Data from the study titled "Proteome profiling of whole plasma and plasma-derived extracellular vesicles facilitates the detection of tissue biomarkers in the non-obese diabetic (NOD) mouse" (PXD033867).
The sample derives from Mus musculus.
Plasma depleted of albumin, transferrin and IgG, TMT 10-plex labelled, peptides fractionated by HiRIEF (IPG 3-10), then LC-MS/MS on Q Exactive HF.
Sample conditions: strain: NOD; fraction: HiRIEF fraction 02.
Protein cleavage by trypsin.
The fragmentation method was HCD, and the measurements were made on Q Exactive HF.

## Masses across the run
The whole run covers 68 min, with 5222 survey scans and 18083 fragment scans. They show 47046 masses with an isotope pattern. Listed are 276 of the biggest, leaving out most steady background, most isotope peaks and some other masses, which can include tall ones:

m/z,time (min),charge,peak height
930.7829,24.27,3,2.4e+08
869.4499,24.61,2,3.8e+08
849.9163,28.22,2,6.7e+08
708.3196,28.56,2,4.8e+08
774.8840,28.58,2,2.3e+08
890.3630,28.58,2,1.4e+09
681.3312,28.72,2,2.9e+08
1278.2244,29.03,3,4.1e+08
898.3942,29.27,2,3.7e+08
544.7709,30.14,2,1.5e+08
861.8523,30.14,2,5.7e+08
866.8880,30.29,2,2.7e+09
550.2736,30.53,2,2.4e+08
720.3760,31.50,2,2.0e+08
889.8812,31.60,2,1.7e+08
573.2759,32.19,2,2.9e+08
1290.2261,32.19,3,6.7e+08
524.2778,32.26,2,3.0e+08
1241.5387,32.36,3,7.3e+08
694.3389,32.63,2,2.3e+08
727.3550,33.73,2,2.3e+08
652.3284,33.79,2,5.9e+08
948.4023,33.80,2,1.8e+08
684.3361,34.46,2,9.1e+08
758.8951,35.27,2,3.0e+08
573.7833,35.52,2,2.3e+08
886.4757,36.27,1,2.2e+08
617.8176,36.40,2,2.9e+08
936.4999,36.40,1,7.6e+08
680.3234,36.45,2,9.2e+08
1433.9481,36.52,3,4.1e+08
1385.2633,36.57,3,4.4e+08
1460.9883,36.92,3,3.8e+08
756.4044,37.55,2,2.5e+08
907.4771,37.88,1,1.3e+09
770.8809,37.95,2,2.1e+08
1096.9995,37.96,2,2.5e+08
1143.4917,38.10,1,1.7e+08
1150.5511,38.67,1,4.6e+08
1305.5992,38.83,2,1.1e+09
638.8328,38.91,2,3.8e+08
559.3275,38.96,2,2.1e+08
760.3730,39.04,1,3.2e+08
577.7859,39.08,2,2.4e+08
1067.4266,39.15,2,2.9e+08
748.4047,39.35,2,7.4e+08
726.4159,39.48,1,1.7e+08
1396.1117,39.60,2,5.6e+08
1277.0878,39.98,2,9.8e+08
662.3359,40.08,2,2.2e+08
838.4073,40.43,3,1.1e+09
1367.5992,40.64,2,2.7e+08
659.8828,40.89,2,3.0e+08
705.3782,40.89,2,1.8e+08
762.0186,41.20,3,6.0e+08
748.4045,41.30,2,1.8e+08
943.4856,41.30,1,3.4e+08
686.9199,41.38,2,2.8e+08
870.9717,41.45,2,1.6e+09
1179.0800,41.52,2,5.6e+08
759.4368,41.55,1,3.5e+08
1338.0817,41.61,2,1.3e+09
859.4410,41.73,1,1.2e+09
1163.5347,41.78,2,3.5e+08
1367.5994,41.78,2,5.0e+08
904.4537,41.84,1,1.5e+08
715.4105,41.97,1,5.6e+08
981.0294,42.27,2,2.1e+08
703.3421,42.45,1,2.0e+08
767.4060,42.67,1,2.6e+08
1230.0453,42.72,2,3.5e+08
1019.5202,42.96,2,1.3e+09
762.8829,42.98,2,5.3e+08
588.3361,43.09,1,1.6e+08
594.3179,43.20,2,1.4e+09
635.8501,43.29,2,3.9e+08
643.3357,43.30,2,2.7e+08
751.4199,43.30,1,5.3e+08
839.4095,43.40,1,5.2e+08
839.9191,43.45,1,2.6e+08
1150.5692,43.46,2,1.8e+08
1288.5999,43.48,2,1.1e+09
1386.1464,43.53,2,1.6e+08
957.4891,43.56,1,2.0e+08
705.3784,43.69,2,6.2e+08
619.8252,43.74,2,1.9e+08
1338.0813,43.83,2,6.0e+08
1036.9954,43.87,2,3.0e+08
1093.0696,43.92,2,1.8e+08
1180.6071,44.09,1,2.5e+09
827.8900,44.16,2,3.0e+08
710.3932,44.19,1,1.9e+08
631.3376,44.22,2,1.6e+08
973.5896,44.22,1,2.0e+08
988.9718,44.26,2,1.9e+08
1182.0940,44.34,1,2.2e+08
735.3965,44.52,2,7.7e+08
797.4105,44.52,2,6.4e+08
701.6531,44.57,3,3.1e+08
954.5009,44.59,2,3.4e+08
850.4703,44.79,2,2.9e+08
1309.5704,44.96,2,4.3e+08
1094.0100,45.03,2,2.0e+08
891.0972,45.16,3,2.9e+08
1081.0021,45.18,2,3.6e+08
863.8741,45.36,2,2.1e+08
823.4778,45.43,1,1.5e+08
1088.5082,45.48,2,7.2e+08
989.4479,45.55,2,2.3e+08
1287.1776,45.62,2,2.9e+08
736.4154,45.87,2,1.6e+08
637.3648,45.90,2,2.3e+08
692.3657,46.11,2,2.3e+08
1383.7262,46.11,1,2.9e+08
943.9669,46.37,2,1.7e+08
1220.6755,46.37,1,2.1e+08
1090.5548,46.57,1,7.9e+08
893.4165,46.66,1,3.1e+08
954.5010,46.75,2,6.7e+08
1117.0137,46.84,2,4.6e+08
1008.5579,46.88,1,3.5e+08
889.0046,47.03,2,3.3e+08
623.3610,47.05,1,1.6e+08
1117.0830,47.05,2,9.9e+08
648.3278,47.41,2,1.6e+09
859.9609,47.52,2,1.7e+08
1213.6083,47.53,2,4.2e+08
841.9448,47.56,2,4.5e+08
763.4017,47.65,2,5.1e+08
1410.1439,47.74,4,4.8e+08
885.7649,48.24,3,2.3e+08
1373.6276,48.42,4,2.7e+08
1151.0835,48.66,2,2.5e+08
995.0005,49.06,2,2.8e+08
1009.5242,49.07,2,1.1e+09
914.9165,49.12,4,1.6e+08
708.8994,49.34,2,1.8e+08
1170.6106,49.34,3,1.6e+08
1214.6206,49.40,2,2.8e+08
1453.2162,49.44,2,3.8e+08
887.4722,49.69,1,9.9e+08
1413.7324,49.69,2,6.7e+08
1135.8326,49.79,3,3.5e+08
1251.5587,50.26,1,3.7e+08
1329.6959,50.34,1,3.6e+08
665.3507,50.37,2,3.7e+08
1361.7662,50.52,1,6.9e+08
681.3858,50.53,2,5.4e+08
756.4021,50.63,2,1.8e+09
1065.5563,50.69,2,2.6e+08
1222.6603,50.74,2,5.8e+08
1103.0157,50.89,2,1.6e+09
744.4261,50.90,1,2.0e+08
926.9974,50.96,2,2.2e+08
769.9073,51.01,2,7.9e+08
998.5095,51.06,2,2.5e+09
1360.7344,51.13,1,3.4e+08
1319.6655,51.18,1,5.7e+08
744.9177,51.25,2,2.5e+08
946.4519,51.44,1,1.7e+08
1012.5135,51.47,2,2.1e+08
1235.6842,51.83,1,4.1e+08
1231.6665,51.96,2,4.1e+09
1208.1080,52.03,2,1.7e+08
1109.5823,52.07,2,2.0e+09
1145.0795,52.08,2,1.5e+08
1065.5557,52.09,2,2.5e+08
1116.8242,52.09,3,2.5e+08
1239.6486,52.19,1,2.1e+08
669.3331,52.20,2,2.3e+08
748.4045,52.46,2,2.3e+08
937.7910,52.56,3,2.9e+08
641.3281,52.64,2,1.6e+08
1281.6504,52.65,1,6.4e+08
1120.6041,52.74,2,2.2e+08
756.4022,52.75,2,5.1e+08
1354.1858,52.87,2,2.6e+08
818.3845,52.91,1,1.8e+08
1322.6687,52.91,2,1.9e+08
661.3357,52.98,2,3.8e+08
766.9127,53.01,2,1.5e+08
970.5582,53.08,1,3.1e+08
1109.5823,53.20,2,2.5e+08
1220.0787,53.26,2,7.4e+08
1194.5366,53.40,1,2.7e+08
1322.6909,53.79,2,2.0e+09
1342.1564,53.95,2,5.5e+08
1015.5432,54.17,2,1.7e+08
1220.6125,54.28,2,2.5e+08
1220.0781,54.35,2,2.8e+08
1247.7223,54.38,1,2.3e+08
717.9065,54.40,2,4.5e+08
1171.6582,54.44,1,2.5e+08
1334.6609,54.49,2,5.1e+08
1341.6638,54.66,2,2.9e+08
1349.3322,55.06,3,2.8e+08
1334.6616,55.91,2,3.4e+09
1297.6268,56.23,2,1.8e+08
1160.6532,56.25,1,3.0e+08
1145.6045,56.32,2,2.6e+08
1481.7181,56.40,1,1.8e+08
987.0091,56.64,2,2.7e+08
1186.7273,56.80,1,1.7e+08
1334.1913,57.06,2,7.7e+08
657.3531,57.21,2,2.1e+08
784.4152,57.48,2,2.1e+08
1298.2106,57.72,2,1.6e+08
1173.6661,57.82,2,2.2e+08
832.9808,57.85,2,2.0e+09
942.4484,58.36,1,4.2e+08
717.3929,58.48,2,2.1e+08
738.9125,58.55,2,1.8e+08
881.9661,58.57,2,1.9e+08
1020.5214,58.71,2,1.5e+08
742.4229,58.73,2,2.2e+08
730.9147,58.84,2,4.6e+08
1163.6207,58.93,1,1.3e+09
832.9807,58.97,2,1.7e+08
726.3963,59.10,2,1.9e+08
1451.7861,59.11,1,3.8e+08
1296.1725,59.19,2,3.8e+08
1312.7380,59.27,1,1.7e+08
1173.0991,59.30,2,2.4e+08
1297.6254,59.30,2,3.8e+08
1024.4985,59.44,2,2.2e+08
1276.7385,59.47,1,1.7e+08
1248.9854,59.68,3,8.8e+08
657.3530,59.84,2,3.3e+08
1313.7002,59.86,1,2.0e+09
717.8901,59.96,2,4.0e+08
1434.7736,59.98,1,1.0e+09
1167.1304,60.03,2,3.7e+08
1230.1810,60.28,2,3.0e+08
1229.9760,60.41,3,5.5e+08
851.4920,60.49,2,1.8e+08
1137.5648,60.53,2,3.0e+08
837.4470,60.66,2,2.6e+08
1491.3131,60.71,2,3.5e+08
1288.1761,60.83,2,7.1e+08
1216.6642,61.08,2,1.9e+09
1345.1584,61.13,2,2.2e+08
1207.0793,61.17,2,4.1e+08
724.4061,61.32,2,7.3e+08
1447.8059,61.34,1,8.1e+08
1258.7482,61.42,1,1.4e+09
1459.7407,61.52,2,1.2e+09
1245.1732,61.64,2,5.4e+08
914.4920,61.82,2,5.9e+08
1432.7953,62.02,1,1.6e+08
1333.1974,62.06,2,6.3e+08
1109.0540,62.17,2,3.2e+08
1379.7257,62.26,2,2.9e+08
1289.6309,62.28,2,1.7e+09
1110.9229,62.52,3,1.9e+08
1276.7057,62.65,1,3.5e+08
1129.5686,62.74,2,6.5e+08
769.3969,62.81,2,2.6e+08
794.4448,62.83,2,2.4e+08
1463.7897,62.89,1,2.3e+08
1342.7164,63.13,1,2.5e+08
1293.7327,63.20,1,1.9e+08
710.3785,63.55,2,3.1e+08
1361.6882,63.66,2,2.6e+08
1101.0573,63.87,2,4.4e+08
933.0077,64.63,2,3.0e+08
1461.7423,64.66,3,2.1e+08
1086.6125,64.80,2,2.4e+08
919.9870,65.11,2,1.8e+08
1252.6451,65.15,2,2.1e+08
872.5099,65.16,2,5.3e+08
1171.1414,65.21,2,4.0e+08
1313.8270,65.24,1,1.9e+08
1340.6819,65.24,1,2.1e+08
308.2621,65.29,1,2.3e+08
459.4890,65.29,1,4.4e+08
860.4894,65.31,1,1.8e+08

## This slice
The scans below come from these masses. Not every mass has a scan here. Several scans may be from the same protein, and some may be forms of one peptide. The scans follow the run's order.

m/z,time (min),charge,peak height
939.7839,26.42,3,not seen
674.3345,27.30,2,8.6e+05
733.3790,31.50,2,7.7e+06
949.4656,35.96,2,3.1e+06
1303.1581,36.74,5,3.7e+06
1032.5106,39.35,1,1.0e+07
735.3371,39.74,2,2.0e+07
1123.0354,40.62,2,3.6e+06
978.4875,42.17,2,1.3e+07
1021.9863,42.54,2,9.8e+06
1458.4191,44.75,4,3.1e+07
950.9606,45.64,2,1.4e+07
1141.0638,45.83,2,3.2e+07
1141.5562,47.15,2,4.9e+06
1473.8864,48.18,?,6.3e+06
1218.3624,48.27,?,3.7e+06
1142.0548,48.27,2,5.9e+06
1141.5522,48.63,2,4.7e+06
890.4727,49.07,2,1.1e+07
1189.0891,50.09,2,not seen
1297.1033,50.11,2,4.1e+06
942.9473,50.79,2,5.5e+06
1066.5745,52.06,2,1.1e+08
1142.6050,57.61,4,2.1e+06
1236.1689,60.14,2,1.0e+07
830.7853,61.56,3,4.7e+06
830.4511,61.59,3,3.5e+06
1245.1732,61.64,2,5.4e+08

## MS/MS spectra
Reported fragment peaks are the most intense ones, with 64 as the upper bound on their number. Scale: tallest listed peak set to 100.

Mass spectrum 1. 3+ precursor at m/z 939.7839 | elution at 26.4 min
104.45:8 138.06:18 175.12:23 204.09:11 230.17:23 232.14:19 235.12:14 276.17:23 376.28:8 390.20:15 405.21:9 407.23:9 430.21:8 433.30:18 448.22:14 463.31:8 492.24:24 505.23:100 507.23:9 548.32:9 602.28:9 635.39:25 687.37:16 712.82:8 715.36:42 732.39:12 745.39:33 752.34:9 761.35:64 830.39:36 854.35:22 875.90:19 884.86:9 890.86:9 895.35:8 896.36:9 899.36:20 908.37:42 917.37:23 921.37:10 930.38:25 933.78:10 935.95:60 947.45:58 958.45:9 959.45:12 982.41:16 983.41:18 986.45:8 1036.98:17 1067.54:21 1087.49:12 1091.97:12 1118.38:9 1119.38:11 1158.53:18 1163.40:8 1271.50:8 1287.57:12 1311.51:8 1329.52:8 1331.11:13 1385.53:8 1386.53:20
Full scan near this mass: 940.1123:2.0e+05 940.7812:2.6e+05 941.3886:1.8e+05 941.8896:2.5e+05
Interpretation: [+229.1629]-GELTDSN[+0.9840]SRETQSDSTEDTASK[+229.1629]
Reliability: 75%
Could also be: none
Source protein: Dentin matrix acidic phosphoprotein 1 (Dmp1, O55188), if the peptide is right
Ion assignments: 935.95 y15++, 947.45 b7+, 745.39 b5+, 635.39 y4+, 230.17 intact tag, 1067.54 y8+, 875.90 b14++, 1036.98 y17++, 1091.97 b18++, 933.78 precursor-H2O+++, 463.31 y2+, 376.28 y1+

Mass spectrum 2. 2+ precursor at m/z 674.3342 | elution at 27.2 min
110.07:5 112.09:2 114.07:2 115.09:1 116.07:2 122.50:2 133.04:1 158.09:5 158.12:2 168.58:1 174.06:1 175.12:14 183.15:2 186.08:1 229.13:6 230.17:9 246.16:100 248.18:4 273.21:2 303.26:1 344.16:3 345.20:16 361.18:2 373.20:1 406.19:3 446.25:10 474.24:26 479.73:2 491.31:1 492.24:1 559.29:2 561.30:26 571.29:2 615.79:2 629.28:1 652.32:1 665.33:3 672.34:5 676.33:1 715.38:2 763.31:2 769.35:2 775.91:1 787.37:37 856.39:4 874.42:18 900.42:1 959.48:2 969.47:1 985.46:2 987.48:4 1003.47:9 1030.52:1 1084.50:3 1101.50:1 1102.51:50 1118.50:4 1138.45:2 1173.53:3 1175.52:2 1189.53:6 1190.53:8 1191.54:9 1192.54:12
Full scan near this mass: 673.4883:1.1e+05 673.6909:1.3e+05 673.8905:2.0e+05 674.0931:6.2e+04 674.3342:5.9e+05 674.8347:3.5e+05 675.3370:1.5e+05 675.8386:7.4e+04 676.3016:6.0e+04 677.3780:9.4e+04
Interpretation: [+229.1629]-DEPTDSLDAR
Reliability: 99%
Could also be: none
Source protein: Fibrinogen beta chain (Fgb, Q8K0E8)
Ion assignments: 246.16 y2+, 1102.51 b8+, 787.37 b5+, 561.30 y5+, 474.24 b2+, 874.42 y8+, 345.20 b1+, 175.12 y1+, 446.25 a2+, 230.17 intact tag, 1003.47 y9+, 229.13 y2-NH3+, 158.09 y1-NH3+, 672.34 b4+, 987.48 b7+, 856.39 b6-H2O+, 665.33 precursor-H2O++, 344.16 y3-NH3+, 1084.50 b8-H2O+, 985.46 y9-H2O+, 112.09 imm. R-NH3, 769.35 b5-H2O+, 361.18 y3+, 571.29 b3+, 629.28 int PTDSLD, 676.33 y6+, 969.47 b7-H2O+

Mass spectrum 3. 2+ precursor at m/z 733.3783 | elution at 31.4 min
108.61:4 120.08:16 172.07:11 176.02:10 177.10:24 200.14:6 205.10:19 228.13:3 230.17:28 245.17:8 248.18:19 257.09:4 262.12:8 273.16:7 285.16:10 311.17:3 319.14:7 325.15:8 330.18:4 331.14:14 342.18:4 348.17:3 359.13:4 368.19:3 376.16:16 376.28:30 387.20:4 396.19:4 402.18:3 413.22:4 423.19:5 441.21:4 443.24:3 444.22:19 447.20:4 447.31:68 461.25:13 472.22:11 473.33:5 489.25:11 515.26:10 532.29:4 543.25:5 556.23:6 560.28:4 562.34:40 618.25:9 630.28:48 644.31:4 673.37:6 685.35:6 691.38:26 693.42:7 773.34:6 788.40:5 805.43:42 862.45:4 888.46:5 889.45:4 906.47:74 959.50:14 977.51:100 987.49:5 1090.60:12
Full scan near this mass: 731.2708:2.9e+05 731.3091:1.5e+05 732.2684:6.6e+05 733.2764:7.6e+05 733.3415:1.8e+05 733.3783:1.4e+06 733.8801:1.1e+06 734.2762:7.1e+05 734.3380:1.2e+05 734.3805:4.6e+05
Interpretation: GFGNIATNEDAK[+229.1629]
Reliability: 99%
Could also be: none
Source protein: Fibrinogen beta chain (Fgb, Q8K0E8)
Ion assignments: 977.51 y7+, 906.47 y6+, 447.31 y2+, 805.43 y5+, 562.34 y3+, 376.28 y1+, 230.17 intact tag, 691.38 y4+, 177.10 a2+, 205.10 b2+, 376.16 b4+, 120.08 imm. F, 959.50 y7-H2O+, 461.25 a5+, 1090.60 y8+, 172.07 int GN, 472.22 b5-NH3+, 489.25 b5+, 285.16 int GNI, 262.12 b3+, 319.14 int FGN, 200.14 int NI-CO, 673.37 y4-H2O+, 788.40 y5-NH3+, 543.25 b6-NH3+, 888.46 y6-H2O+, 889.45 y6-NH3+, 359.13 b4-NH3+, 560.28 b6+, 644.31 b7-NH3+, 532.29 a6+, 228.13 int NI, 348.17 a4+

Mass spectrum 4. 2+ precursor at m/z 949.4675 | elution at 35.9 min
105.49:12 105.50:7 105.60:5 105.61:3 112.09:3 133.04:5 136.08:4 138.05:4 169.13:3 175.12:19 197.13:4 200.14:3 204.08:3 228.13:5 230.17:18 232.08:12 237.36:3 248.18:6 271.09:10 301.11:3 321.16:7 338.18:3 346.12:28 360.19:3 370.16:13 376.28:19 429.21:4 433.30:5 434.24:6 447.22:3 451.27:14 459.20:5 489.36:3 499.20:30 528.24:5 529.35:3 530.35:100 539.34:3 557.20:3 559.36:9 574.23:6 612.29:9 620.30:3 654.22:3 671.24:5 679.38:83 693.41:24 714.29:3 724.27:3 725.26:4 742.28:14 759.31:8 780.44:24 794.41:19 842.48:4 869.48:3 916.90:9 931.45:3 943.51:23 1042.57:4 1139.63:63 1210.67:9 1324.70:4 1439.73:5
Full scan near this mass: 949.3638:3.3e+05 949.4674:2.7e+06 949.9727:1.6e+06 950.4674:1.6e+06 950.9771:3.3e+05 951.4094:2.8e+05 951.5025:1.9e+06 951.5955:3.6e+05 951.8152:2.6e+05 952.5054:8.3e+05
Interpretation: C[+57.0215]ANLDNAPVYSYPGK[+229.1629]
Reliability: 99%
Could also be: none
Source protein: Platelet glycoprotein Ib alpha chain (Gp1ba, O35930)
Ion assignments: 530.35 y3+, 1139.63 y8+, 346.12 b3+, 693.41 y4+, 780.44 y5+, 943.51 y6+, 376.28 y1+, 230.17 intact tag, 742.28 b7-NH3+, 232.08 b2+, 1210.67 y9+, 759.31 b7+, 574.23 b5+, 671.24 b6-NH3+, 1439.73 y11+, 433.30 y2+, 459.20 b4+, 133.04 a1+, 228.13 int NL, 197.13 int PV, 1324.70 y10+, 1042.57 y7+, 136.08 imm. Y, 557.20 b5-NH3+, 169.13 int PV-CO, 204.08 a2+, 447.22 int PVYS, 360.19 int PVY, 301.11 int DNA, 200.14 int NL-CO

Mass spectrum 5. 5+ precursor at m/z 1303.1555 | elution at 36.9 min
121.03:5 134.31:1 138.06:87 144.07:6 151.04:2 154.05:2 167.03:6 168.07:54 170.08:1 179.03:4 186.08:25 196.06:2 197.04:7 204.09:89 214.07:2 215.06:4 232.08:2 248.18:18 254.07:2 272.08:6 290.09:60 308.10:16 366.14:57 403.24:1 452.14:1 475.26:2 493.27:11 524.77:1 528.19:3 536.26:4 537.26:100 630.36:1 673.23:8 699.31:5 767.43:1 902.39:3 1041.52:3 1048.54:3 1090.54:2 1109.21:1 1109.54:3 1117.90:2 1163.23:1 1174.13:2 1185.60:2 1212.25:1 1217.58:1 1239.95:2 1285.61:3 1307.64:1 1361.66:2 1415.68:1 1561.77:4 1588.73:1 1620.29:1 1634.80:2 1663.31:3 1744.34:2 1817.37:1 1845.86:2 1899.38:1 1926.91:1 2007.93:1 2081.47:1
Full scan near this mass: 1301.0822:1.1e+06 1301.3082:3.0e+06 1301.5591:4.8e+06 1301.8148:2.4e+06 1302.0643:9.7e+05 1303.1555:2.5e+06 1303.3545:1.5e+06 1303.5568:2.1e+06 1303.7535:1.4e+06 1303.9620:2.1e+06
Interpretation: unknown

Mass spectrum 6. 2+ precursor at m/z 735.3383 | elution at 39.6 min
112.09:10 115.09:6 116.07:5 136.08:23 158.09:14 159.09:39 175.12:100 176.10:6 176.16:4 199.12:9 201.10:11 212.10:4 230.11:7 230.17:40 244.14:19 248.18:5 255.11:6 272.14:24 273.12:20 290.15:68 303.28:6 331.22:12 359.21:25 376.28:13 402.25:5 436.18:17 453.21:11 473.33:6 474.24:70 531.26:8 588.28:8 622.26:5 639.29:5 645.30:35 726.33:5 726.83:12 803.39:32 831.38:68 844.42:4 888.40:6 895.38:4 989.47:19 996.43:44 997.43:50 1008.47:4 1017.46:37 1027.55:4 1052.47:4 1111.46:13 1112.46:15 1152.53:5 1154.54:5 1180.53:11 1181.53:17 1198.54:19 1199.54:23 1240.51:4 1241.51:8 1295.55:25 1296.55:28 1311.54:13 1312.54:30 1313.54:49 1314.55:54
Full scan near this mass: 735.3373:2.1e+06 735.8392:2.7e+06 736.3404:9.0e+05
Interpretation: [+229.1629]-EDGGGWWYN[+0.9840]R
Reliability: 99%
Could also be: none
Source protein: Fibrinogen beta chain (Fgb, Q8K0E8)
Ion assignments: 175.12 y1+, 474.24 b2+, 831.38 b6+, 290.15 y2+, 997.43 y8+ isotope, 996.43 y8+, 230.17 intact tag, 159.09 imm. W, 1017.46 b7+, 645.30 b5+, 803.39 a6+, 1296.55 b9+ isotope, 359.21 b1+, 1295.55 b9+, 272.14 y2-H2O+, 136.08 imm. Y, 273.12 y2-NH3+, 989.47 a7+, 436.18 y3-NH3+, 1112.46 y9+ isotope, 158.09 y1-NH3+, 1111.46 y9+, 331.22 a1+, 453.21 y3+, 1180.53 b8+, 112.09 imm. R-NH3, 588.28 b4+, 531.26 b3+, 622.26 y4-NH3+, 1152.53 a8+, 726.33 precursor-H2O++, 639.29 y4+

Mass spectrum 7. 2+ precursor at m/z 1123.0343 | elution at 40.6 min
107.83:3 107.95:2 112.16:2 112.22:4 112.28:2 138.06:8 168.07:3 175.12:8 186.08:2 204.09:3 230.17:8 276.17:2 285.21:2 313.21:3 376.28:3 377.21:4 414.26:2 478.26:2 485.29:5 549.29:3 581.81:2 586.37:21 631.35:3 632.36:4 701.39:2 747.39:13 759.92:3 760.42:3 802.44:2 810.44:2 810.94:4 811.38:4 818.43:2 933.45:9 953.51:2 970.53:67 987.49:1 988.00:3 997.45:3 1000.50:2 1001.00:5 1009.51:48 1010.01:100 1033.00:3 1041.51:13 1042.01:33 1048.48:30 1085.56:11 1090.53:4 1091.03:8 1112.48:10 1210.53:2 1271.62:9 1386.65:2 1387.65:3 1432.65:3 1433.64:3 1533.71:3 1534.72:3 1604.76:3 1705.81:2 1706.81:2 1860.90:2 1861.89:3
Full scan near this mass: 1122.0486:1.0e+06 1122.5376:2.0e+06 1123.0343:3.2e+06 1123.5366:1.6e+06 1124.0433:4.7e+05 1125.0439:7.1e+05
Interpretation: [+229.1629]-M[+15.9949]TAFDADDPATDNALLRY
Reliability: 45%
Could also be: none
Source protein: Cadherin-13 (Cdh13, Q9WTR5), if the peptide is right
Ion assignments: 1048.48 b8-CH4SO+, 747.39 b5-CH4SO+, 1112.48 b8+, 933.45 b7-CH4SO+, 230.17 intact tag, 1091.03 precursor-CH4SO++, 485.29 b3-CH4SO+, 811.38 b5+, 632.36 b4-CH4SO+, 377.21 b1+, 997.45 b7+, 1433.64 b12-CH4SO+ isotope, 1432.65 b12-CH4SO+, 549.29 b3+, 414.26 b2-CH4SO+, 478.26 b2+, 818.43 b6-CH4SO+

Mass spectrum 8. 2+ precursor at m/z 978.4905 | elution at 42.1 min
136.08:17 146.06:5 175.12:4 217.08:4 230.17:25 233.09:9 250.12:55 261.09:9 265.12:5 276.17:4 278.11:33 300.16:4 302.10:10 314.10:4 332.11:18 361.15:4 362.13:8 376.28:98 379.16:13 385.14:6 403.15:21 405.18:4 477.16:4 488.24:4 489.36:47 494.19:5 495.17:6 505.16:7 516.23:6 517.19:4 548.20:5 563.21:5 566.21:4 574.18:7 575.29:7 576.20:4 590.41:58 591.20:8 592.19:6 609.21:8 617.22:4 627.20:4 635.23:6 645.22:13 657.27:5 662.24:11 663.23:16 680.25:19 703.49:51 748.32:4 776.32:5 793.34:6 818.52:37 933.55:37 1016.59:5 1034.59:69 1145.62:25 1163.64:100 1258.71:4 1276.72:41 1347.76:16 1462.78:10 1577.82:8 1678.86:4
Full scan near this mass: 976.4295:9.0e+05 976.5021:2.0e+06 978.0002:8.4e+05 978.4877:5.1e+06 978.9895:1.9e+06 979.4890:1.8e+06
Interpretation: NYTDDAIETDDLTIK[+229.1629]
Reliability: 99%
Could also be: none
Source protein: Proteasome subunit alpha type-7 (Psma7, Q9Z2U0)
Ion assignments: 1163.64 y8+, 376.28 y1+, 1034.59 y7+, 590.41 y3+, 250.12 a2+, 703.49 y4+, 489.36 y2+, 1276.72 y9+, 933.55 y6+, 818.52 y5+, 278.11 b2+, 1145.62 y8-H2O+, 230.17 intact tag, 403.15 int TDDA, 680.25 b6+, 332.11 int TDD, 136.08 imm. Y, 663.23 b6-NH3+, 1347.76 y10+, 379.16 b3+, 662.24 b6-H2O+, 1462.78 y11+, 302.10 int DDA, 261.09 b2-NH3+, 591.20 b5-H2O+, 609.21 b5+, 362.13 b3-NH3+, 1577.82 y12+, 495.17 int YTDD, 592.19 b5-NH3+, 793.34 b7+, 1016.59 y7-H2O+, 265.12 int YT, 776.32 b7-NH3+, 494.19 b4+, 1258.71 y9-H2O+, 477.16 b4-NH3+, 1678.86 y13+, 217.08 int TD, 361.15 b3-H2O+, 300.16 int DAI, 314.10 int TDD-H2O

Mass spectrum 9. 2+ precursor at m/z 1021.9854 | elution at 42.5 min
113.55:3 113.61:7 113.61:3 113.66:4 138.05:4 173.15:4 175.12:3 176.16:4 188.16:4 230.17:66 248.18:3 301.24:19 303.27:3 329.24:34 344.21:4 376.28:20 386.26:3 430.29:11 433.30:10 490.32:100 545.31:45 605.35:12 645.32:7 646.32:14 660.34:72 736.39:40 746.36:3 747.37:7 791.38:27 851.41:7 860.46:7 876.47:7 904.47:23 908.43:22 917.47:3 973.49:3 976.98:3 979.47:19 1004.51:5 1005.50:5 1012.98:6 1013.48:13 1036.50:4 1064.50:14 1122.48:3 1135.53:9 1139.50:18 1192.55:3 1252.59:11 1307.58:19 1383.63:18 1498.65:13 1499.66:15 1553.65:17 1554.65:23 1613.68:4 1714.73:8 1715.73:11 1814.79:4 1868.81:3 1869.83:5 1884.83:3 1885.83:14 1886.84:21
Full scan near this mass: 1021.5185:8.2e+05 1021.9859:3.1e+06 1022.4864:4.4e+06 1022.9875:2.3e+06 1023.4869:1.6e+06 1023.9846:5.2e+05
Interpretation: [+229.1629]-VTDDMLC[+57.0215]AGDMDGGK[+229.1629]
Reliability: 99%
Could also be: none
Source protein: Kallikrein-1 (Klk1, P15947)
Ion assignments: 490.32 y3+, 660.34 b4+, 230.17 intact tag, 545.31 b3+, 736.39 y5+, 329.24 b1+, 791.38 b5+, 904.47 b6+, 1554.65 b12+ isotope, 908.43 y7+, 376.28 y1+, 301.24 a1+, 1307.58 b10+, 979.47 y8+, 1383.63 y11+, 1139.50 y9+, 1553.65 b12+, 1499.66 y12+ isotope, 1064.50 b7+, 1498.65 y12+, 1013.48 precursor-NH3++, 605.35 y4+, 1715.73 y14+ isotope, 1252.59 y10+, 430.29 b2+, 433.30 y2+, 1135.53 b8+, 1714.73 y14+, 851.41 y6+, 876.47 a6+, 1012.98 precursor-H2O++, 1613.68 y13+, 1036.50 a7+, 1192.55 b9+, 1122.48 y9-NH3+

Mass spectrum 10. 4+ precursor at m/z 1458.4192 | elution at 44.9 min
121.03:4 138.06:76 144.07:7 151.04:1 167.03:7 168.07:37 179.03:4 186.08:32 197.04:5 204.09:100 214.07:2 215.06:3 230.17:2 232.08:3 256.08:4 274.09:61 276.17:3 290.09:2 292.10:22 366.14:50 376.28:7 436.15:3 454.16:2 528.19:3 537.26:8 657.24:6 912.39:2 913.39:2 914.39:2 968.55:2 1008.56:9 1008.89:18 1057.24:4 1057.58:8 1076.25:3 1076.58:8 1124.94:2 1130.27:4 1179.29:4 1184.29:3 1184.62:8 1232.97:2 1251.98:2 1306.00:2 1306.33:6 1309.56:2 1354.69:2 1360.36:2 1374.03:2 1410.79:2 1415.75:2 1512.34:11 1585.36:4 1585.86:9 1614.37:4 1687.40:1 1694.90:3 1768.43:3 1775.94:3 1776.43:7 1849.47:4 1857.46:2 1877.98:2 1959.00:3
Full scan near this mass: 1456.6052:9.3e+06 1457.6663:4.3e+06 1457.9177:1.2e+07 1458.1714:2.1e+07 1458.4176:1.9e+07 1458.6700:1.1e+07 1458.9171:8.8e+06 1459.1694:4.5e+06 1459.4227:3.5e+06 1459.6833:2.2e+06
Interpretation: no peptide assigned

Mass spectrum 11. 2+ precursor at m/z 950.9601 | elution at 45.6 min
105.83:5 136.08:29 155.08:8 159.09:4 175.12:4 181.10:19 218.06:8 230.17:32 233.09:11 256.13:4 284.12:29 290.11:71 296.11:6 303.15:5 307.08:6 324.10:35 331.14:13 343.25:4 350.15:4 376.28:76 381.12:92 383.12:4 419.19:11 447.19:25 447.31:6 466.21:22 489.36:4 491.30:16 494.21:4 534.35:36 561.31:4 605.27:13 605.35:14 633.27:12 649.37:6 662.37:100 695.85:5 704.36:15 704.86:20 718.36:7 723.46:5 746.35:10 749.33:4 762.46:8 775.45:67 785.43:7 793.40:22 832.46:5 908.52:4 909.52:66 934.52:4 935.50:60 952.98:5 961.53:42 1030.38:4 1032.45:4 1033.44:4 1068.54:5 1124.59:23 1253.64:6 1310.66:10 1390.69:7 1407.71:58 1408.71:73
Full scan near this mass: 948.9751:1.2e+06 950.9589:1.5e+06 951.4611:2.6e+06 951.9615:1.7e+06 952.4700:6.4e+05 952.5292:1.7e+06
Interpretation: YC[+57.0215]GLPGEYWLGNDK[+229.1629]
Reliability: 99%
Could also be: none
Source protein: Fibrinogen beta chain (Fgb, Q8K0E8)
Ion assignments: 662.37 y4+, 381.12 b3+, 376.28 y1+, 1408.71 y10+ isotope, 775.45 y5+, 1407.71 y10+, 961.53 y6+, 324.10 b2+, 230.17 intact tag, 284.12 int PGE, 136.08 imm. Y, 447.19 int PGEY, 1124.59 y7+, 466.21 a4+, 704.86 y10++ isotope, 491.30 y2+, 704.36 y10++, 605.35 y3+, 331.14 int C[+57.0215]GL, 633.27 int PGEYW, 746.35 int PGEYWL, 1310.66 y9+, 218.06 int C[+57.0215]G, 155.08 int PG, 1390.69 y10-NH3+, 296.11 a2+, 1253.64 y8+, 695.85 y10-NH3++, 494.21 b4+, 159.09 imm. W

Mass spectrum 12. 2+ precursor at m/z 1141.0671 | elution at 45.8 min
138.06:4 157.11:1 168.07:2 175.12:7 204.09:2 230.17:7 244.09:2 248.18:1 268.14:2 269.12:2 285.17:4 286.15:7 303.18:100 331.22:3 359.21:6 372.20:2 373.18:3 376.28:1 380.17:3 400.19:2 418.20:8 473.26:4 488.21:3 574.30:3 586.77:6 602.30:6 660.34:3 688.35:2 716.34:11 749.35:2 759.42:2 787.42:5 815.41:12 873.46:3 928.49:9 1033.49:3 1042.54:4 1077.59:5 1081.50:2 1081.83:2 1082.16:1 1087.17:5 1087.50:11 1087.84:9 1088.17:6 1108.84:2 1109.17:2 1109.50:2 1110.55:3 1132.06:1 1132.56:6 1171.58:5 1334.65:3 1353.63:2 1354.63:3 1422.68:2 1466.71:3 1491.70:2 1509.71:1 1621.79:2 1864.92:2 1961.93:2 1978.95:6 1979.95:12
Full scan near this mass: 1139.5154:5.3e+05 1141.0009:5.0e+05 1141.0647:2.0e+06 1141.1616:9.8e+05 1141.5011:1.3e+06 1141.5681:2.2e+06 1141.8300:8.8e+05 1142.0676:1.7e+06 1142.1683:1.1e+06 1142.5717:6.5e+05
Interpretation: [+229.1629]-ENENVINEYSSILEDQR
Reliability: 99%
Could also be: none
Source protein: Fibrinogen beta chain (Fgb, Q8K0E8)
Ion assignments: 303.18 y2+, 1979.95 b15+ isotope, 815.41 b5+, 716.34 b4+, 928.49 b6+, 418.20 y3+, 286.15 y2-NH3+, 175.12 y1+, 230.17 intact tag, 1978.95 b15+, 1132.56 precursor-NH3++, 602.30 b3+, 359.21 b1+, 1171.58 b8+, 787.42 a5+, 285.17 y2-H2O+, 1042.54 b7+, 473.26 b2+, 331.22 a1+, 1334.65 b9+, 1354.63 y11+ isotope, 1466.71 y12+, 1110.55 y9+, 574.30 a3+, 1353.63 y11+, 400.19 y3-H2O+, 1961.93 b15-NH3+, 688.35 a4+, 244.09 int NE, 1621.79 b12+, 157.11 y1-H2O+, 1132.06 precursor-H2O++

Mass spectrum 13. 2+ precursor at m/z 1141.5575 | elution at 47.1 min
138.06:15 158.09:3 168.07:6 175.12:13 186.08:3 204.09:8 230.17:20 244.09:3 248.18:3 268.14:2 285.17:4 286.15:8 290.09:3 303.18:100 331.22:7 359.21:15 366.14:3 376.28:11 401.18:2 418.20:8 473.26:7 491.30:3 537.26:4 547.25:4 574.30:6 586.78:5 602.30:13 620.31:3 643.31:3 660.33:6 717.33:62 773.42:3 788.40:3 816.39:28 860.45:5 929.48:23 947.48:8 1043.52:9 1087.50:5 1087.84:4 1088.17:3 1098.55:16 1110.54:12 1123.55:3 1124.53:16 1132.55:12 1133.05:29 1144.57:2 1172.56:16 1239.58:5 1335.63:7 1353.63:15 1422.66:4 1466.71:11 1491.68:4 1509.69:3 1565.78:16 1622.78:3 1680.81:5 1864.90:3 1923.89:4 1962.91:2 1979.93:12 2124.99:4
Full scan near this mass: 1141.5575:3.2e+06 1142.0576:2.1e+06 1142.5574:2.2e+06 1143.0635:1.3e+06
Relative to scan 12, this peptide measures about 0.98 Da heavier. Recurring here: that scan's b2+, b3+, y1+, y2+, y3+, y9+, y11+ and y12+. Moved by the same mass: scan 12's b4+ to 717.33, b5+ to 816.39, b6+ to 929.48, b7+ to 1043.52, b8+ to 1172.56.
Interpretation: [+229.1629]-ENEN[+0.9840]VINEYSSILEDQR
Reliability: 99%
Could also be: none
Source protein: Fibrinogen beta chain (Fgb, Q8K0E8)
Ion assignments: 303.18 y2+, 717.33 b4+, 1133.05 precursor-NH3++, 816.39 b5+, 929.48 b6+, 230.17 intact tag, 1565.78 y13+, 1172.56 b8+, 1353.63 y11+, 359.21 b1+, 175.12 y1+, 602.30 b3+, 1132.55 precursor-H2O++, 1979.93 b15+, 1110.54 y9+, 1466.71 y12+, 1043.52 b7+, 286.15 y2-NH3+, 418.20 y3+, 947.48 y8+, 331.22 a1+, 1335.63 b9+, 473.26 b2+, 660.33 y5+, 574.30 a3+, 1239.58 y10+, 1680.81 y14+, 860.45 y7+, 547.25 y4+, 1923.89 y16+, 285.17 y2-H2O+, 1491.68 b11-H2O+, 1422.66 b10+, 1622.78 b12+, 1509.69 b11+, 244.09 int NE, 773.42 y6+, 788.40 a5+, 158.09 y1-NH3+, 1864.90 b14+, 643.31 y5-NH3+, 1962.91 b15-NH3+, 1144.57 a8+, 401.18 y3-NH3+

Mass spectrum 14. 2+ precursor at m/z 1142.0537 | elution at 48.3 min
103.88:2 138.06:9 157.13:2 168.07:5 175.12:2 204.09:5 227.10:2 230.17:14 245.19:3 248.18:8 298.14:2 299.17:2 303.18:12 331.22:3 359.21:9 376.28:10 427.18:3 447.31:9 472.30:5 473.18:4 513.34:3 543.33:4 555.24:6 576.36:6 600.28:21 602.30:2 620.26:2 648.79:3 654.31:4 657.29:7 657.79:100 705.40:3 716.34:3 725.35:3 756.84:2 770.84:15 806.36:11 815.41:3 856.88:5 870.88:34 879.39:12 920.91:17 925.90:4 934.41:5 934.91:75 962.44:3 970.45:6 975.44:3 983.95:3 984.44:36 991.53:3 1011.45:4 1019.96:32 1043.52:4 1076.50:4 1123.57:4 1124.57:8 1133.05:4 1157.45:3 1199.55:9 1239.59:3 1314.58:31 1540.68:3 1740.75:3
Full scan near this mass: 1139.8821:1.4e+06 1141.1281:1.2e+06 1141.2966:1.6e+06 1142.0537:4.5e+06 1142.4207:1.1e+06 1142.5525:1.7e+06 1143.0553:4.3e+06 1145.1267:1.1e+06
Interpretation: [+229.1629]-ENENVIN[+0.9840]EYSSILEDQR as its M+1 isotope
Reliability: 30%
Could also be: none
Source protein: Fibrinogen beta chain (Fgb, Q8K0E8), if the peptide is right
Ion assignments: 230.17 intact tag, 303.18 y2+, 359.21 b1+, 1043.52 b7+, 1133.05 precursor-NH3++, 716.34 b4+, 815.41 b5+, 725.35 y12-H2O++, 331.22 a1+, 1239.59 y10+, 962.44 y16++, 175.12 y1+, 602.30 b3+

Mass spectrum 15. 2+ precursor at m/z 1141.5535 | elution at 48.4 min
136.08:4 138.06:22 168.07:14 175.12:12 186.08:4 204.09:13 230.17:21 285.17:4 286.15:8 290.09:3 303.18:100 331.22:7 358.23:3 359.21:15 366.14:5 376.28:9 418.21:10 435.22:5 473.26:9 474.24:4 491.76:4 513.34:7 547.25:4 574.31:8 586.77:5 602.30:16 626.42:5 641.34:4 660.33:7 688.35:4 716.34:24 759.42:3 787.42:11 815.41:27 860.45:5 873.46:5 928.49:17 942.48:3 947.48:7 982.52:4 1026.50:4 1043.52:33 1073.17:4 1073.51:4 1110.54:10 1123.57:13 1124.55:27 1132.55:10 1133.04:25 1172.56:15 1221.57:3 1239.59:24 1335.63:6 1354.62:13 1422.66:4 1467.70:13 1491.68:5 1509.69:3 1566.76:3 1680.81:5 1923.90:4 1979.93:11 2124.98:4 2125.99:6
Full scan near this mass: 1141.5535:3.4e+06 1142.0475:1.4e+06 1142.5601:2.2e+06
The same precursor as scan 13. A modification may sit on another residue here, which would move the fragments between the two sites. Shared peaks include scan 13's y4+, y5+, y7+, y8+, y9+, y10+, y14+ and y16+.
Interpretation: [+229.1629]-ENENVIN[+0.9840]EYSSILEDQR
Reliability: 99%
Could also be: none
Source protein: Fibrinogen beta chain (Fgb, Q8K0E8)
Ion assignments: 303.18 y2+, 1043.52 b7+, 815.41 b5+, 1133.04 precursor-NH3++, 1239.59 y10+, 716.34 b4+, 230.17 intact tag, 928.49 b6+, 602.30 b3+, 1172.56 b8+, 359.21 b1+, 1467.70 y12+, 1354.62 y11+, 175.12 y1+, 1979.93 b15+, 787.42 a5+, 1132.55 precursor-H2O++, 1110.54 y9+, 418.21 y3+, 473.26 b2+, 286.15 y2-NH3+, 574.31 a3+, 947.48 y8+, 660.33 y5+, 331.22 a1+, 1335.63 b9+, 1680.81 y14+, 1491.68 b11-H2O+, 860.45 y7+, 1923.90 y16+, 1026.50 b7-NH3+, 547.25 y4+, 1422.66 b10+, 285.17 y2-H2O+, 688.35 a4+, 136.08 imm. Y, 1221.57 y10-H2O+, 1509.69 b11+, 1566.76 y13+

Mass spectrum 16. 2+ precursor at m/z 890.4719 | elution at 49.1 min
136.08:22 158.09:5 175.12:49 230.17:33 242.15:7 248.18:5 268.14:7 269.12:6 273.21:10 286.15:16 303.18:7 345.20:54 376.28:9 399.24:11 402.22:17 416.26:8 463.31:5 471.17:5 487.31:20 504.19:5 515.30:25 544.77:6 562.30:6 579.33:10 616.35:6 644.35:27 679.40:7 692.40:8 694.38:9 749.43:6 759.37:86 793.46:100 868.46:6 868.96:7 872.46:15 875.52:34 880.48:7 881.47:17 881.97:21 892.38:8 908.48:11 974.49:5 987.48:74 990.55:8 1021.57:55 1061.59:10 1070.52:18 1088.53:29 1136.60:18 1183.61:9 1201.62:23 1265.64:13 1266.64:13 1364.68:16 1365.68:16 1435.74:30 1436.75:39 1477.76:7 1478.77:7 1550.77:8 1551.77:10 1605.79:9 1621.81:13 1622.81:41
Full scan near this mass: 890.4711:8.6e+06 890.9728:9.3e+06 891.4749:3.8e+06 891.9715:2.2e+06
Interpretation: [+229.1629]-DGLEDLDTLYLQR
Reliability: 99%
Could also be: none
Source protein: Platelet glycoprotein Ib alpha chain (Gp1ba, O35930)
Ion assignments: 793.46 y6+, 759.37 b5+, 987.48 b7+, 1021.57 y8+, 345.20 b1+, 175.12 y1+, 1436.75 y12+ isotope, 230.17 intact tag, 1435.74 y12+, 1088.53 b8+, 644.35 b4+, 515.30 b3+, 1201.62 b9+, 136.08 imm. Y, 881.97 precursor-H2O++ isotope, 487.31 a3+, 1136.60 y9+, 1070.52 b8-H2O+, 402.22 b2+, 881.47 precursor-H2O++, 1365.68 b10+ isotope, 1364.68 b10+, 286.15 y2-NH3+, 872.46 b6+, 1266.64 y10+ isotope, 1265.64 y10+, 908.48 y7+, 399.24 y3-NH3+, 579.33 y4+, 1183.61 b9-H2O+, 416.26 y3+, 1478.77 b11+ isotope, 1477.76 b11+, 303.18 y2+, 242.15 int LQ, 616.35 a4+, 562.30 y4-NH3+, 158.09 y1-NH3+

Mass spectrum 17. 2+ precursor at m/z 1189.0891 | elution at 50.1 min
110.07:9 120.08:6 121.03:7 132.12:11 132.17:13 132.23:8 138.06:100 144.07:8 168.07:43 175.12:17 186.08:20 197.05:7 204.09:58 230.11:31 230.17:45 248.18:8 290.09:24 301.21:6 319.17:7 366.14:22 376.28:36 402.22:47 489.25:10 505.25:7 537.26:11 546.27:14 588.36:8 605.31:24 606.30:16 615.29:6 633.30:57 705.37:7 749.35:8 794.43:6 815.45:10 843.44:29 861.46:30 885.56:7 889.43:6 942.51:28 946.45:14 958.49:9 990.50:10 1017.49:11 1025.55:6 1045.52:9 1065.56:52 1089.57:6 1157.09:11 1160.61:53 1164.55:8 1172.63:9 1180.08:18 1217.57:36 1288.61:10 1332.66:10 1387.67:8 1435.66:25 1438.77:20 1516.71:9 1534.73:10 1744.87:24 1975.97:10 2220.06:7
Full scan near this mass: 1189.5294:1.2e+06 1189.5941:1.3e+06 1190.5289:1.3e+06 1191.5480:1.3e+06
Interpretation: [+229.1629]-GDSGSPLVCGDAVEGVVTWGSR
Reliability: 99%
Could also be: none
Source protein: Complement factor D (Cfd, P03953)
Ion assignments: 633.30 b5+, 1160.61 y11+, 402.22 b2+, 230.17 intact tag, 1217.57 b11+, 861.46 y8+, 843.44 b7+, 942.51 b8+, 1435.66 y14+, 605.31 a5+, 1744.87 y17+, 1180.08 precursor-H2O++, 175.12 y1+, 606.30 y5+, 546.27 b4+, 1975.97 y20+, 489.25 b3+, 1332.66 y13+, 1534.73 y15+, 1288.61 b12+, 990.50 y9+, 815.45 a7+, 1516.71 b14+, 1045.52 b9+, 1387.67 b13+, 705.37 y6+, 505.25 y4+, 319.17 y3+, 1089.57 y10+, 615.29 b5-H2O+

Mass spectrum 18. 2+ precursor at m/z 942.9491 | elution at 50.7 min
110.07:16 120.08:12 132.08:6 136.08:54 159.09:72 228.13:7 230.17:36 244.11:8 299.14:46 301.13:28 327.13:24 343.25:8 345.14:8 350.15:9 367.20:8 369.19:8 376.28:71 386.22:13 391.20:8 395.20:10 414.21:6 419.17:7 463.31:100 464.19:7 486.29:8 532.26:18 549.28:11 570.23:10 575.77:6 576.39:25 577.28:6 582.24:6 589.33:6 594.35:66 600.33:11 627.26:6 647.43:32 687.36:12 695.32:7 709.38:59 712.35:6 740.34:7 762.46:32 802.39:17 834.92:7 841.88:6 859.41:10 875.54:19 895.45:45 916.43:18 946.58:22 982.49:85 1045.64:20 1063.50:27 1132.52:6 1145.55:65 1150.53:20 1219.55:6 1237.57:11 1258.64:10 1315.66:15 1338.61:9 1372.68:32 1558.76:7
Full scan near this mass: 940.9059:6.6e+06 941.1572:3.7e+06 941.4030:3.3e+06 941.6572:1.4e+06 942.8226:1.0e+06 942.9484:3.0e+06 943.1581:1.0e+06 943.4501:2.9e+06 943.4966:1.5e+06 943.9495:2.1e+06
Interpretation: YYWGGLYSWDMSK[+229.1629]
Reliability: 99%
Could also be: none
Source protein: Fibrinogen beta chain (Fgb, Q8K0E8)
Ion assignments: 463.31 y2+, 982.49 y6+, 159.09 imm. W, 376.28 y1+, 594.35 y3+, 1145.55 y7+, 709.38 y4+, 136.08 imm. Y, 299.14 a2+, 895.45 y5+, 230.17 intact tag, 1372.68 y10+, 301.13 int WGG, 327.13 b2+, 1315.66 y9+, 570.23 b4+, 1258.64 y8+, 350.15 int YW, 391.20 int GGLY, 244.11 int WG, 740.34 b6+, 464.19 int YWGG, 1558.76 y11+, 228.13 int GGL, 414.21 int WGGL, 712.35 a6+, 627.26 b5+

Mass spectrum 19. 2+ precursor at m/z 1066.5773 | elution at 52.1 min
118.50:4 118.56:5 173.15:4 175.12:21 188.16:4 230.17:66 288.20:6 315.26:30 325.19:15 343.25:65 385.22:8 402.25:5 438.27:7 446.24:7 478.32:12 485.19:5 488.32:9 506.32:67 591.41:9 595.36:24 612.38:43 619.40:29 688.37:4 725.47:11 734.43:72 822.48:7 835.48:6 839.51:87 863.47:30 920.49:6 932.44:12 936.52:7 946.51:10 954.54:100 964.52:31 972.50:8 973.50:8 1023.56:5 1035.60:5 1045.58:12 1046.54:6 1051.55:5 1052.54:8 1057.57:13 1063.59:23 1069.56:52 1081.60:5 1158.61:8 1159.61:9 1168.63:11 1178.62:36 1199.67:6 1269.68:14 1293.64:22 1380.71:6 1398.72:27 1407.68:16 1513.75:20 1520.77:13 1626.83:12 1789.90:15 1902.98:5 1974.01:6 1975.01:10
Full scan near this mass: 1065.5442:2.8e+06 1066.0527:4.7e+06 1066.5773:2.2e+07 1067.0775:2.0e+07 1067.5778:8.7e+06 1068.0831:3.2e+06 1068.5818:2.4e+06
Interpretation: [+229.1629]-LYIDETVN[+0.9840]DNIPLNLR
Reliability: 99%
Could also be: none
Source protein: Fibrinogen beta chain (Fgb, Q8K0E8)
Ion assignments: 954.54 y8+, 839.51 y7+, 734.43 b4+, 506.32 b2+, 230.17 intact tag, 343.25 b1+, 1069.56 y9+, 612.38 y5+, 1178.62 b8+, 964.52 b6+, 863.47 b5+, 315.26 a1+, 619.40 b3+, 1398.72 y12+, 595.36 y5-NH3+, 1063.59 b7+, 1293.64 b9+, 175.12 y1+, 1513.75 y13+, 1407.68 b10+, 1789.90 y15+, 325.19 int NIP, 1269.68 y11+, 1520.77 b11+, 1057.57 precursor-H2O++, 478.32 a2+, 1626.83 y14+, 1045.58 b7-H2O+, 1168.63 y10+, 725.47 y6+, 946.51 b6-H2O+, 591.41 a3+, 1052.54 y9-NH3+, 385.22 y3-NH3+, 936.52 y8-H2O+, 822.48 y7-NH3+, 438.27 int NIPL, 1380.71 y12-H2O+, 288.20 y2+, 835.48 a5+, 402.25 y3+, 1035.60 a7+, 1051.55 y9-H2O+

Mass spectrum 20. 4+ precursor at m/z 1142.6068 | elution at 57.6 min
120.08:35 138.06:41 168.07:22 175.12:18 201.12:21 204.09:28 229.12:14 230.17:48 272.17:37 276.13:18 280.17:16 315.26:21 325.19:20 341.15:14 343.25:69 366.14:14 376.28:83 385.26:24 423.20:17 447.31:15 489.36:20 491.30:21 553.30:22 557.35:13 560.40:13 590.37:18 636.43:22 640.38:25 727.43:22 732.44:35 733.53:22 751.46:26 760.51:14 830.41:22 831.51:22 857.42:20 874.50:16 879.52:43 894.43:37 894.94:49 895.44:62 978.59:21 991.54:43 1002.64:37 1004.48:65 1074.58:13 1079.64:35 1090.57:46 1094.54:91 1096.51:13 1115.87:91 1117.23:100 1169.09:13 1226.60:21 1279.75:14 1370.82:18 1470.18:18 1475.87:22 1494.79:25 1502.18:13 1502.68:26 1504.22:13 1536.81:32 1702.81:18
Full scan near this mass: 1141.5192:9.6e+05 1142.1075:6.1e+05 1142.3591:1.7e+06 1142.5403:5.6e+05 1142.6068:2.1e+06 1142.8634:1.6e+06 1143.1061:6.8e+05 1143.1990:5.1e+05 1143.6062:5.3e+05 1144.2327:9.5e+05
Interpretation: [+229.1629]-GGSPEEAFPVQLDLTTNPQGDTLDVSFLYLEPGDK[+229.1629]K[+229.1629] as its M+2 isotope
Reliability: 55%
Could also be: none
Source protein: Fetuin-B (Fetub, Q9QXC1), if the peptide is right
Ion assignments: 376.28 y1+, 1004.48 b8+, 230.17 intact tag, 1002.64 y5+, 120.08 imm. F, 733.53 y2+, 857.42 b7+

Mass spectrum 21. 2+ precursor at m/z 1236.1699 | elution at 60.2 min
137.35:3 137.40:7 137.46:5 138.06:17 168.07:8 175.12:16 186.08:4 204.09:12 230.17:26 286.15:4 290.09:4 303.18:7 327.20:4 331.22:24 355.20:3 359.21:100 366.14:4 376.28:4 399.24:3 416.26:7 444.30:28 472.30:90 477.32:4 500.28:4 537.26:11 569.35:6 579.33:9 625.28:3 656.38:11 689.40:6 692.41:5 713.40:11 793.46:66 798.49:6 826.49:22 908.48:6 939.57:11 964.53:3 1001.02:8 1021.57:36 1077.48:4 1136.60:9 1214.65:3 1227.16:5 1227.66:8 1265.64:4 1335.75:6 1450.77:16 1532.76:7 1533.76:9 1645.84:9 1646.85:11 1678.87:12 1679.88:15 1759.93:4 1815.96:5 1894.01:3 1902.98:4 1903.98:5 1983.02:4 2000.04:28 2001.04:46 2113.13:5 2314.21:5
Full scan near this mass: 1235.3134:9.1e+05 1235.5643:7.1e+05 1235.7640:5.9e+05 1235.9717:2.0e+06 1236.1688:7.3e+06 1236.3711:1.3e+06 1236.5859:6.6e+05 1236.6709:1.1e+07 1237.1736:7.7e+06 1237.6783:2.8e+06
Against scan 16, the neutral mass is about 691.40 Da heavier. The peaks in common include that scan's y2+, y3+, y4+, y6+, y7+, y8+, y9+ and y10+. Moved by the same mass: scan 16's b4+ to 1335.75 (b11+ here), b5+ to 1450.77 (b12+ here), b7+ to 1678.87 (b14+ here).
Interpretation: [+229.1629]-ELPSGLLD[-18.0106]GLEDLDTLYLQR
Reliability: 85%
Could also be: none
Source protein: Platelet glycoprotein Ib alpha chain (Gp1ba, O35930)
Ion assignments: 359.21 b1+, 472.30 b2+, 793.46 y6+, 2001.04 y18+ isotope, 1021.57 y8+, 2000.04 y18+, 444.30 a2+, 230.17 intact tag, 331.22 a1+, 826.49 b6+, 175.12 y1+, 1450.77 b12+, 1679.88 b14+ isotope, 1678.87 b14+, 939.57 b7+, 713.40 b5+, 1646.85 y14+ isotope, 656.38 b4+, 1645.84 y14+, 1136.60 y9+, 579.33 y4+, 1533.76 y13+ isotope, 1227.66 precursor-NH3++, 1532.76 y13+, 303.18 y2+, 416.26 y3+, 908.48 y7+, 798.49 a6+, 569.35 b3+, 1335.75 b11+, 692.41 y5+, 1903.98 y17+ isotope, 2113.13 y19+, 1815.96 y16+, 1227.16 precursor-H2O++, 286.15 y2-NH3+, 1265.64 y10+, 1983.02 y18-NH3+, 1902.98 y17+, 355.20 int LPSG, 399.24 y3-NH3+

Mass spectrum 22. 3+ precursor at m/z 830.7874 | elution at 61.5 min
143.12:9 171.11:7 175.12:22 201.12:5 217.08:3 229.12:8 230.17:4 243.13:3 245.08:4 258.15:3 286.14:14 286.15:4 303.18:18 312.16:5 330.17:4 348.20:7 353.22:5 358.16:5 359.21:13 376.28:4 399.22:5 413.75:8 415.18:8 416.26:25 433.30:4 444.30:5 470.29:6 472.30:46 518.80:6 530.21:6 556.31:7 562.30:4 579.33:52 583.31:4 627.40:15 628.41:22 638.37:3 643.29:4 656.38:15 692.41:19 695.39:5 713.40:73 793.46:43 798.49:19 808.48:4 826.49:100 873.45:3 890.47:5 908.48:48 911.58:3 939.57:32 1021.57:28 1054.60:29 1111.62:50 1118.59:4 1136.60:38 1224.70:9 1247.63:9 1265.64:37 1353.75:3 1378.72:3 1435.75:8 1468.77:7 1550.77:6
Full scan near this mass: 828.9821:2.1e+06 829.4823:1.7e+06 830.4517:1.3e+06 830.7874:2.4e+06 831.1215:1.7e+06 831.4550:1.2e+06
Interpretation: [+229.1629]-ELPSGLLDGLEDLDTLYLQR as its M+1 isotope
Reliability: 99%
Could also be: none
Source protein: Platelet glycoprotein Ib alpha chain (Gp1ba, O35930)
Ion assignments: 826.49 b6+, 713.40 b5+, 579.33 y4+, 1111.62 b9+, 908.48 y7+, 472.30 b2+, 793.46 y6+, 1136.60 y9+, 1265.64 y10+, 939.57 b7+, 1054.60 b8+, 1021.57 y8+, 416.26 y3+, 175.12 y1+, 798.49 a6+, 692.41 y5+, 303.18 y2+, 656.38 b4+, 286.14 int LDG, 359.21 b1+, 1224.70 b10+, 143.12 int GL-CO, 1247.63 y10-H2O+, 1435.75 y12+, 229.12 int LD, 415.18 int DGLE, 1468.77 b12+, 171.11 int GL, 1550.77 y13+, 890.47 y7-H2O+, 358.16 int LED, 444.30 a2+, 312.16 int LDT-H2O, 399.22 int GLLD, 201.12 int LD-CO, 695.39 b5-H2O+, 1118.59 y9-H2O+, 230.17 intact tag, 562.30 y4-NH3+, 245.08 int ED, 330.17 int LDT, 286.15 y2-NH3+, 583.31 int PSGLLD, 808.48 b6-H2O+, 1378.72 y11+, 638.37 b4-H2O+, 258.15 int SGL, 911.58 a7+, 1353.75 b11+, 217.08 int DT, 243.13 int LE

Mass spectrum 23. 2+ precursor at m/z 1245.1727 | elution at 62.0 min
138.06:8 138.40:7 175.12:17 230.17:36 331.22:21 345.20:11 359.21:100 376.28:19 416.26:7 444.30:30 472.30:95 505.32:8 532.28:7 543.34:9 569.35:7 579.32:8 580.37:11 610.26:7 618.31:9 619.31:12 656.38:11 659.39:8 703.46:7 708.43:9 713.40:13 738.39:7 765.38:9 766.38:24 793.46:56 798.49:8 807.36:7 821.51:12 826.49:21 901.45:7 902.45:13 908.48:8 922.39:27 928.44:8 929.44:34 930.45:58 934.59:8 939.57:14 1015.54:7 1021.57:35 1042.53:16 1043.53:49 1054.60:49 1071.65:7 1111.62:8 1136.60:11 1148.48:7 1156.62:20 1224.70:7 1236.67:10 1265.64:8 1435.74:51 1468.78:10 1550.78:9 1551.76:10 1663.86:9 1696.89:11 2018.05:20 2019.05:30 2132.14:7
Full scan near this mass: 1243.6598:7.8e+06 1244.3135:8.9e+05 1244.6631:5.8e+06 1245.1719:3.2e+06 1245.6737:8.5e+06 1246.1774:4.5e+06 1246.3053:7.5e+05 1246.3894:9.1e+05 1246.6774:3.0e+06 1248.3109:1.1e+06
Compared with scan 21, this peptide measures about 18.01 Da heavier. Shared peaks include scan 21's y1+, y3+, y4+, y6+, y7+, y8+, y9+ and y10+. Moved by the same mass: that scan's b12+ to 1468.78, b14+ to 1696.89, y13+ to 1550.78, y14+ to 1663.86, y18+ to 2018.05.
Interpretation: [+229.1629]-ELPSGLLDGLEDLDTLYLQR
Reliability: 99%
Could also be: none
Source protein: Platelet glycoprotein Ib alpha chain (Gp1ba, O35930)
Ion assignments: 359.21 b1+, 472.30 b2+, 793.46 y6+, 1435.74 y12+, 1054.60 b8+, 230.17 intact tag, 1021.57 y8+, 2019.05 y18+ isotope, 444.30 a2+, 331.22 a1+, 826.49 b6+, 2018.05 y18+, 175.12 y1+, 939.57 b7+, 713.40 b5+, 656.38 b4+, 1136.60 y9+, 1696.89 b14+, 1468.78 b12+, 1236.67 precursor-NH3++, 1663.86 y14+, 1550.78 y13+, 908.48 y7+, 1111.62 b9+, 798.49 a6+, 579.32 y4+, 1265.64 y10+, 416.26 y3+, 569.35 b3+, 1224.70 b10+

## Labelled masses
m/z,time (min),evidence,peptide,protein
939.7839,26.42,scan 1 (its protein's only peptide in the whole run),[+229.1629]-GELTDSN[+0.9840]SRETQSDSTEDTASK[+229.1629] (uncertain),"Dmp1, if the peptide is right (rests on one peptide)"
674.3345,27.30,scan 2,[+229.1629]-DEPTDSLDAR,Fgb
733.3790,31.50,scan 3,GFGNIATNEDAK[+229.1629],Fgb
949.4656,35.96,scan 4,C[+57.0215]ANLDNAPVYSYPGK[+229.1629],Gp1ba
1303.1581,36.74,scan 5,not assigned,-
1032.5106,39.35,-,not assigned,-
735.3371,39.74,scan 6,[+229.1629]-EDGGGWWYN[+0.9840]R,Fgb
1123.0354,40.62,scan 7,[+229.1629]-M[+15.9949]TAFDADDPATDNALLRY (only a guess),"Cdh13, if the peptide is right"
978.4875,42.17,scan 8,NYTDDAIETDDLTIK[+229.1629],Psma7
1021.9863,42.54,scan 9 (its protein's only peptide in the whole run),[+229.1629]-VTDDMLC[+57.0215]AGDMDGGK[+229.1629],Klk1 (rests on one peptide)
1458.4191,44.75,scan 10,not assigned,-
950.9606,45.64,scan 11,YC[+57.0215]GLPGEYWLGNDK[+229.1629],Fgb
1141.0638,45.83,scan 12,[+229.1629]-ENENVINEYSSILEDQR,Fgb
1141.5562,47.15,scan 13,[+229.1629]-ENEN[+0.9840]VINEYSSILEDQR,Fgb
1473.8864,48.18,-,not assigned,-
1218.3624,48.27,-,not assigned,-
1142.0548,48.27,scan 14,[+229.1629]-ENENVIN[+0.9840]EYSSILEDQR as its M+1 isotope (only a guess),"Fgb, if the peptide is right"
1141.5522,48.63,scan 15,[+229.1629]-ENENVIN[+0.9840]EYSSILEDQR,Fgb
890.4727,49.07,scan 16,[+229.1629]-DGLEDLDTLYLQR,Gp1ba
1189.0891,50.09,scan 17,[+229.1629]-GDSGSPLVCGDAVEGVVTWGSR,Cfd
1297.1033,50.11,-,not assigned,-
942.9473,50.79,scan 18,YYWGGLYSWDMSK[+229.1629],Fgb
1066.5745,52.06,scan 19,[+229.1629]-LYIDETVN[+0.9840]DNIPLNLR,Fgb
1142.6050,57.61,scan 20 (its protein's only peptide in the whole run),[+229.1629]-GGSPEEAFPVQLDLTTNPQGDTLDVSFLYLEPGDK[+229.1629]K[+229.1629] as its M+2 isotope (uncertain),"Fetub, if the peptide is right (rests on one peptide)"
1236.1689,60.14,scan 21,[+229.1629]-ELPSGLLD[-18.0106]GLEDLDTLYLQR,Gp1ba
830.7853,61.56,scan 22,[+229.1629]-ELPSGLLDGLEDLDTLYLQR as its M+1 isotope,Gp1ba
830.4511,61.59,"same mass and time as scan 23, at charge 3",[+229.1629]-ELPSGLLDGLEDLDTLYLQR,Gp1ba
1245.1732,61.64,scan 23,[+229.1629]-ELPSGLLDGLEDLDTLYLQR,Gp1ba

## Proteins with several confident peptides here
- Scans 2, 3, 6, 11, 12, 13, 15, 18 and 19: 7 peptides of Fibrinogen beta chain (Fgb, Q8K0E8). These scans cover residues 25-34, 154-186, 292-303, 305-318, 417-426 and 436-448 of its 481 residues. Scan 14 may belong here too.
- Scans 4, 16, 21, 22 and 23: 3 peptides of Platelet glycoprotein Ib alpha chain (Gp1ba, O35930). These scans cover residues 178-197 and 264-278 of its 734 residues.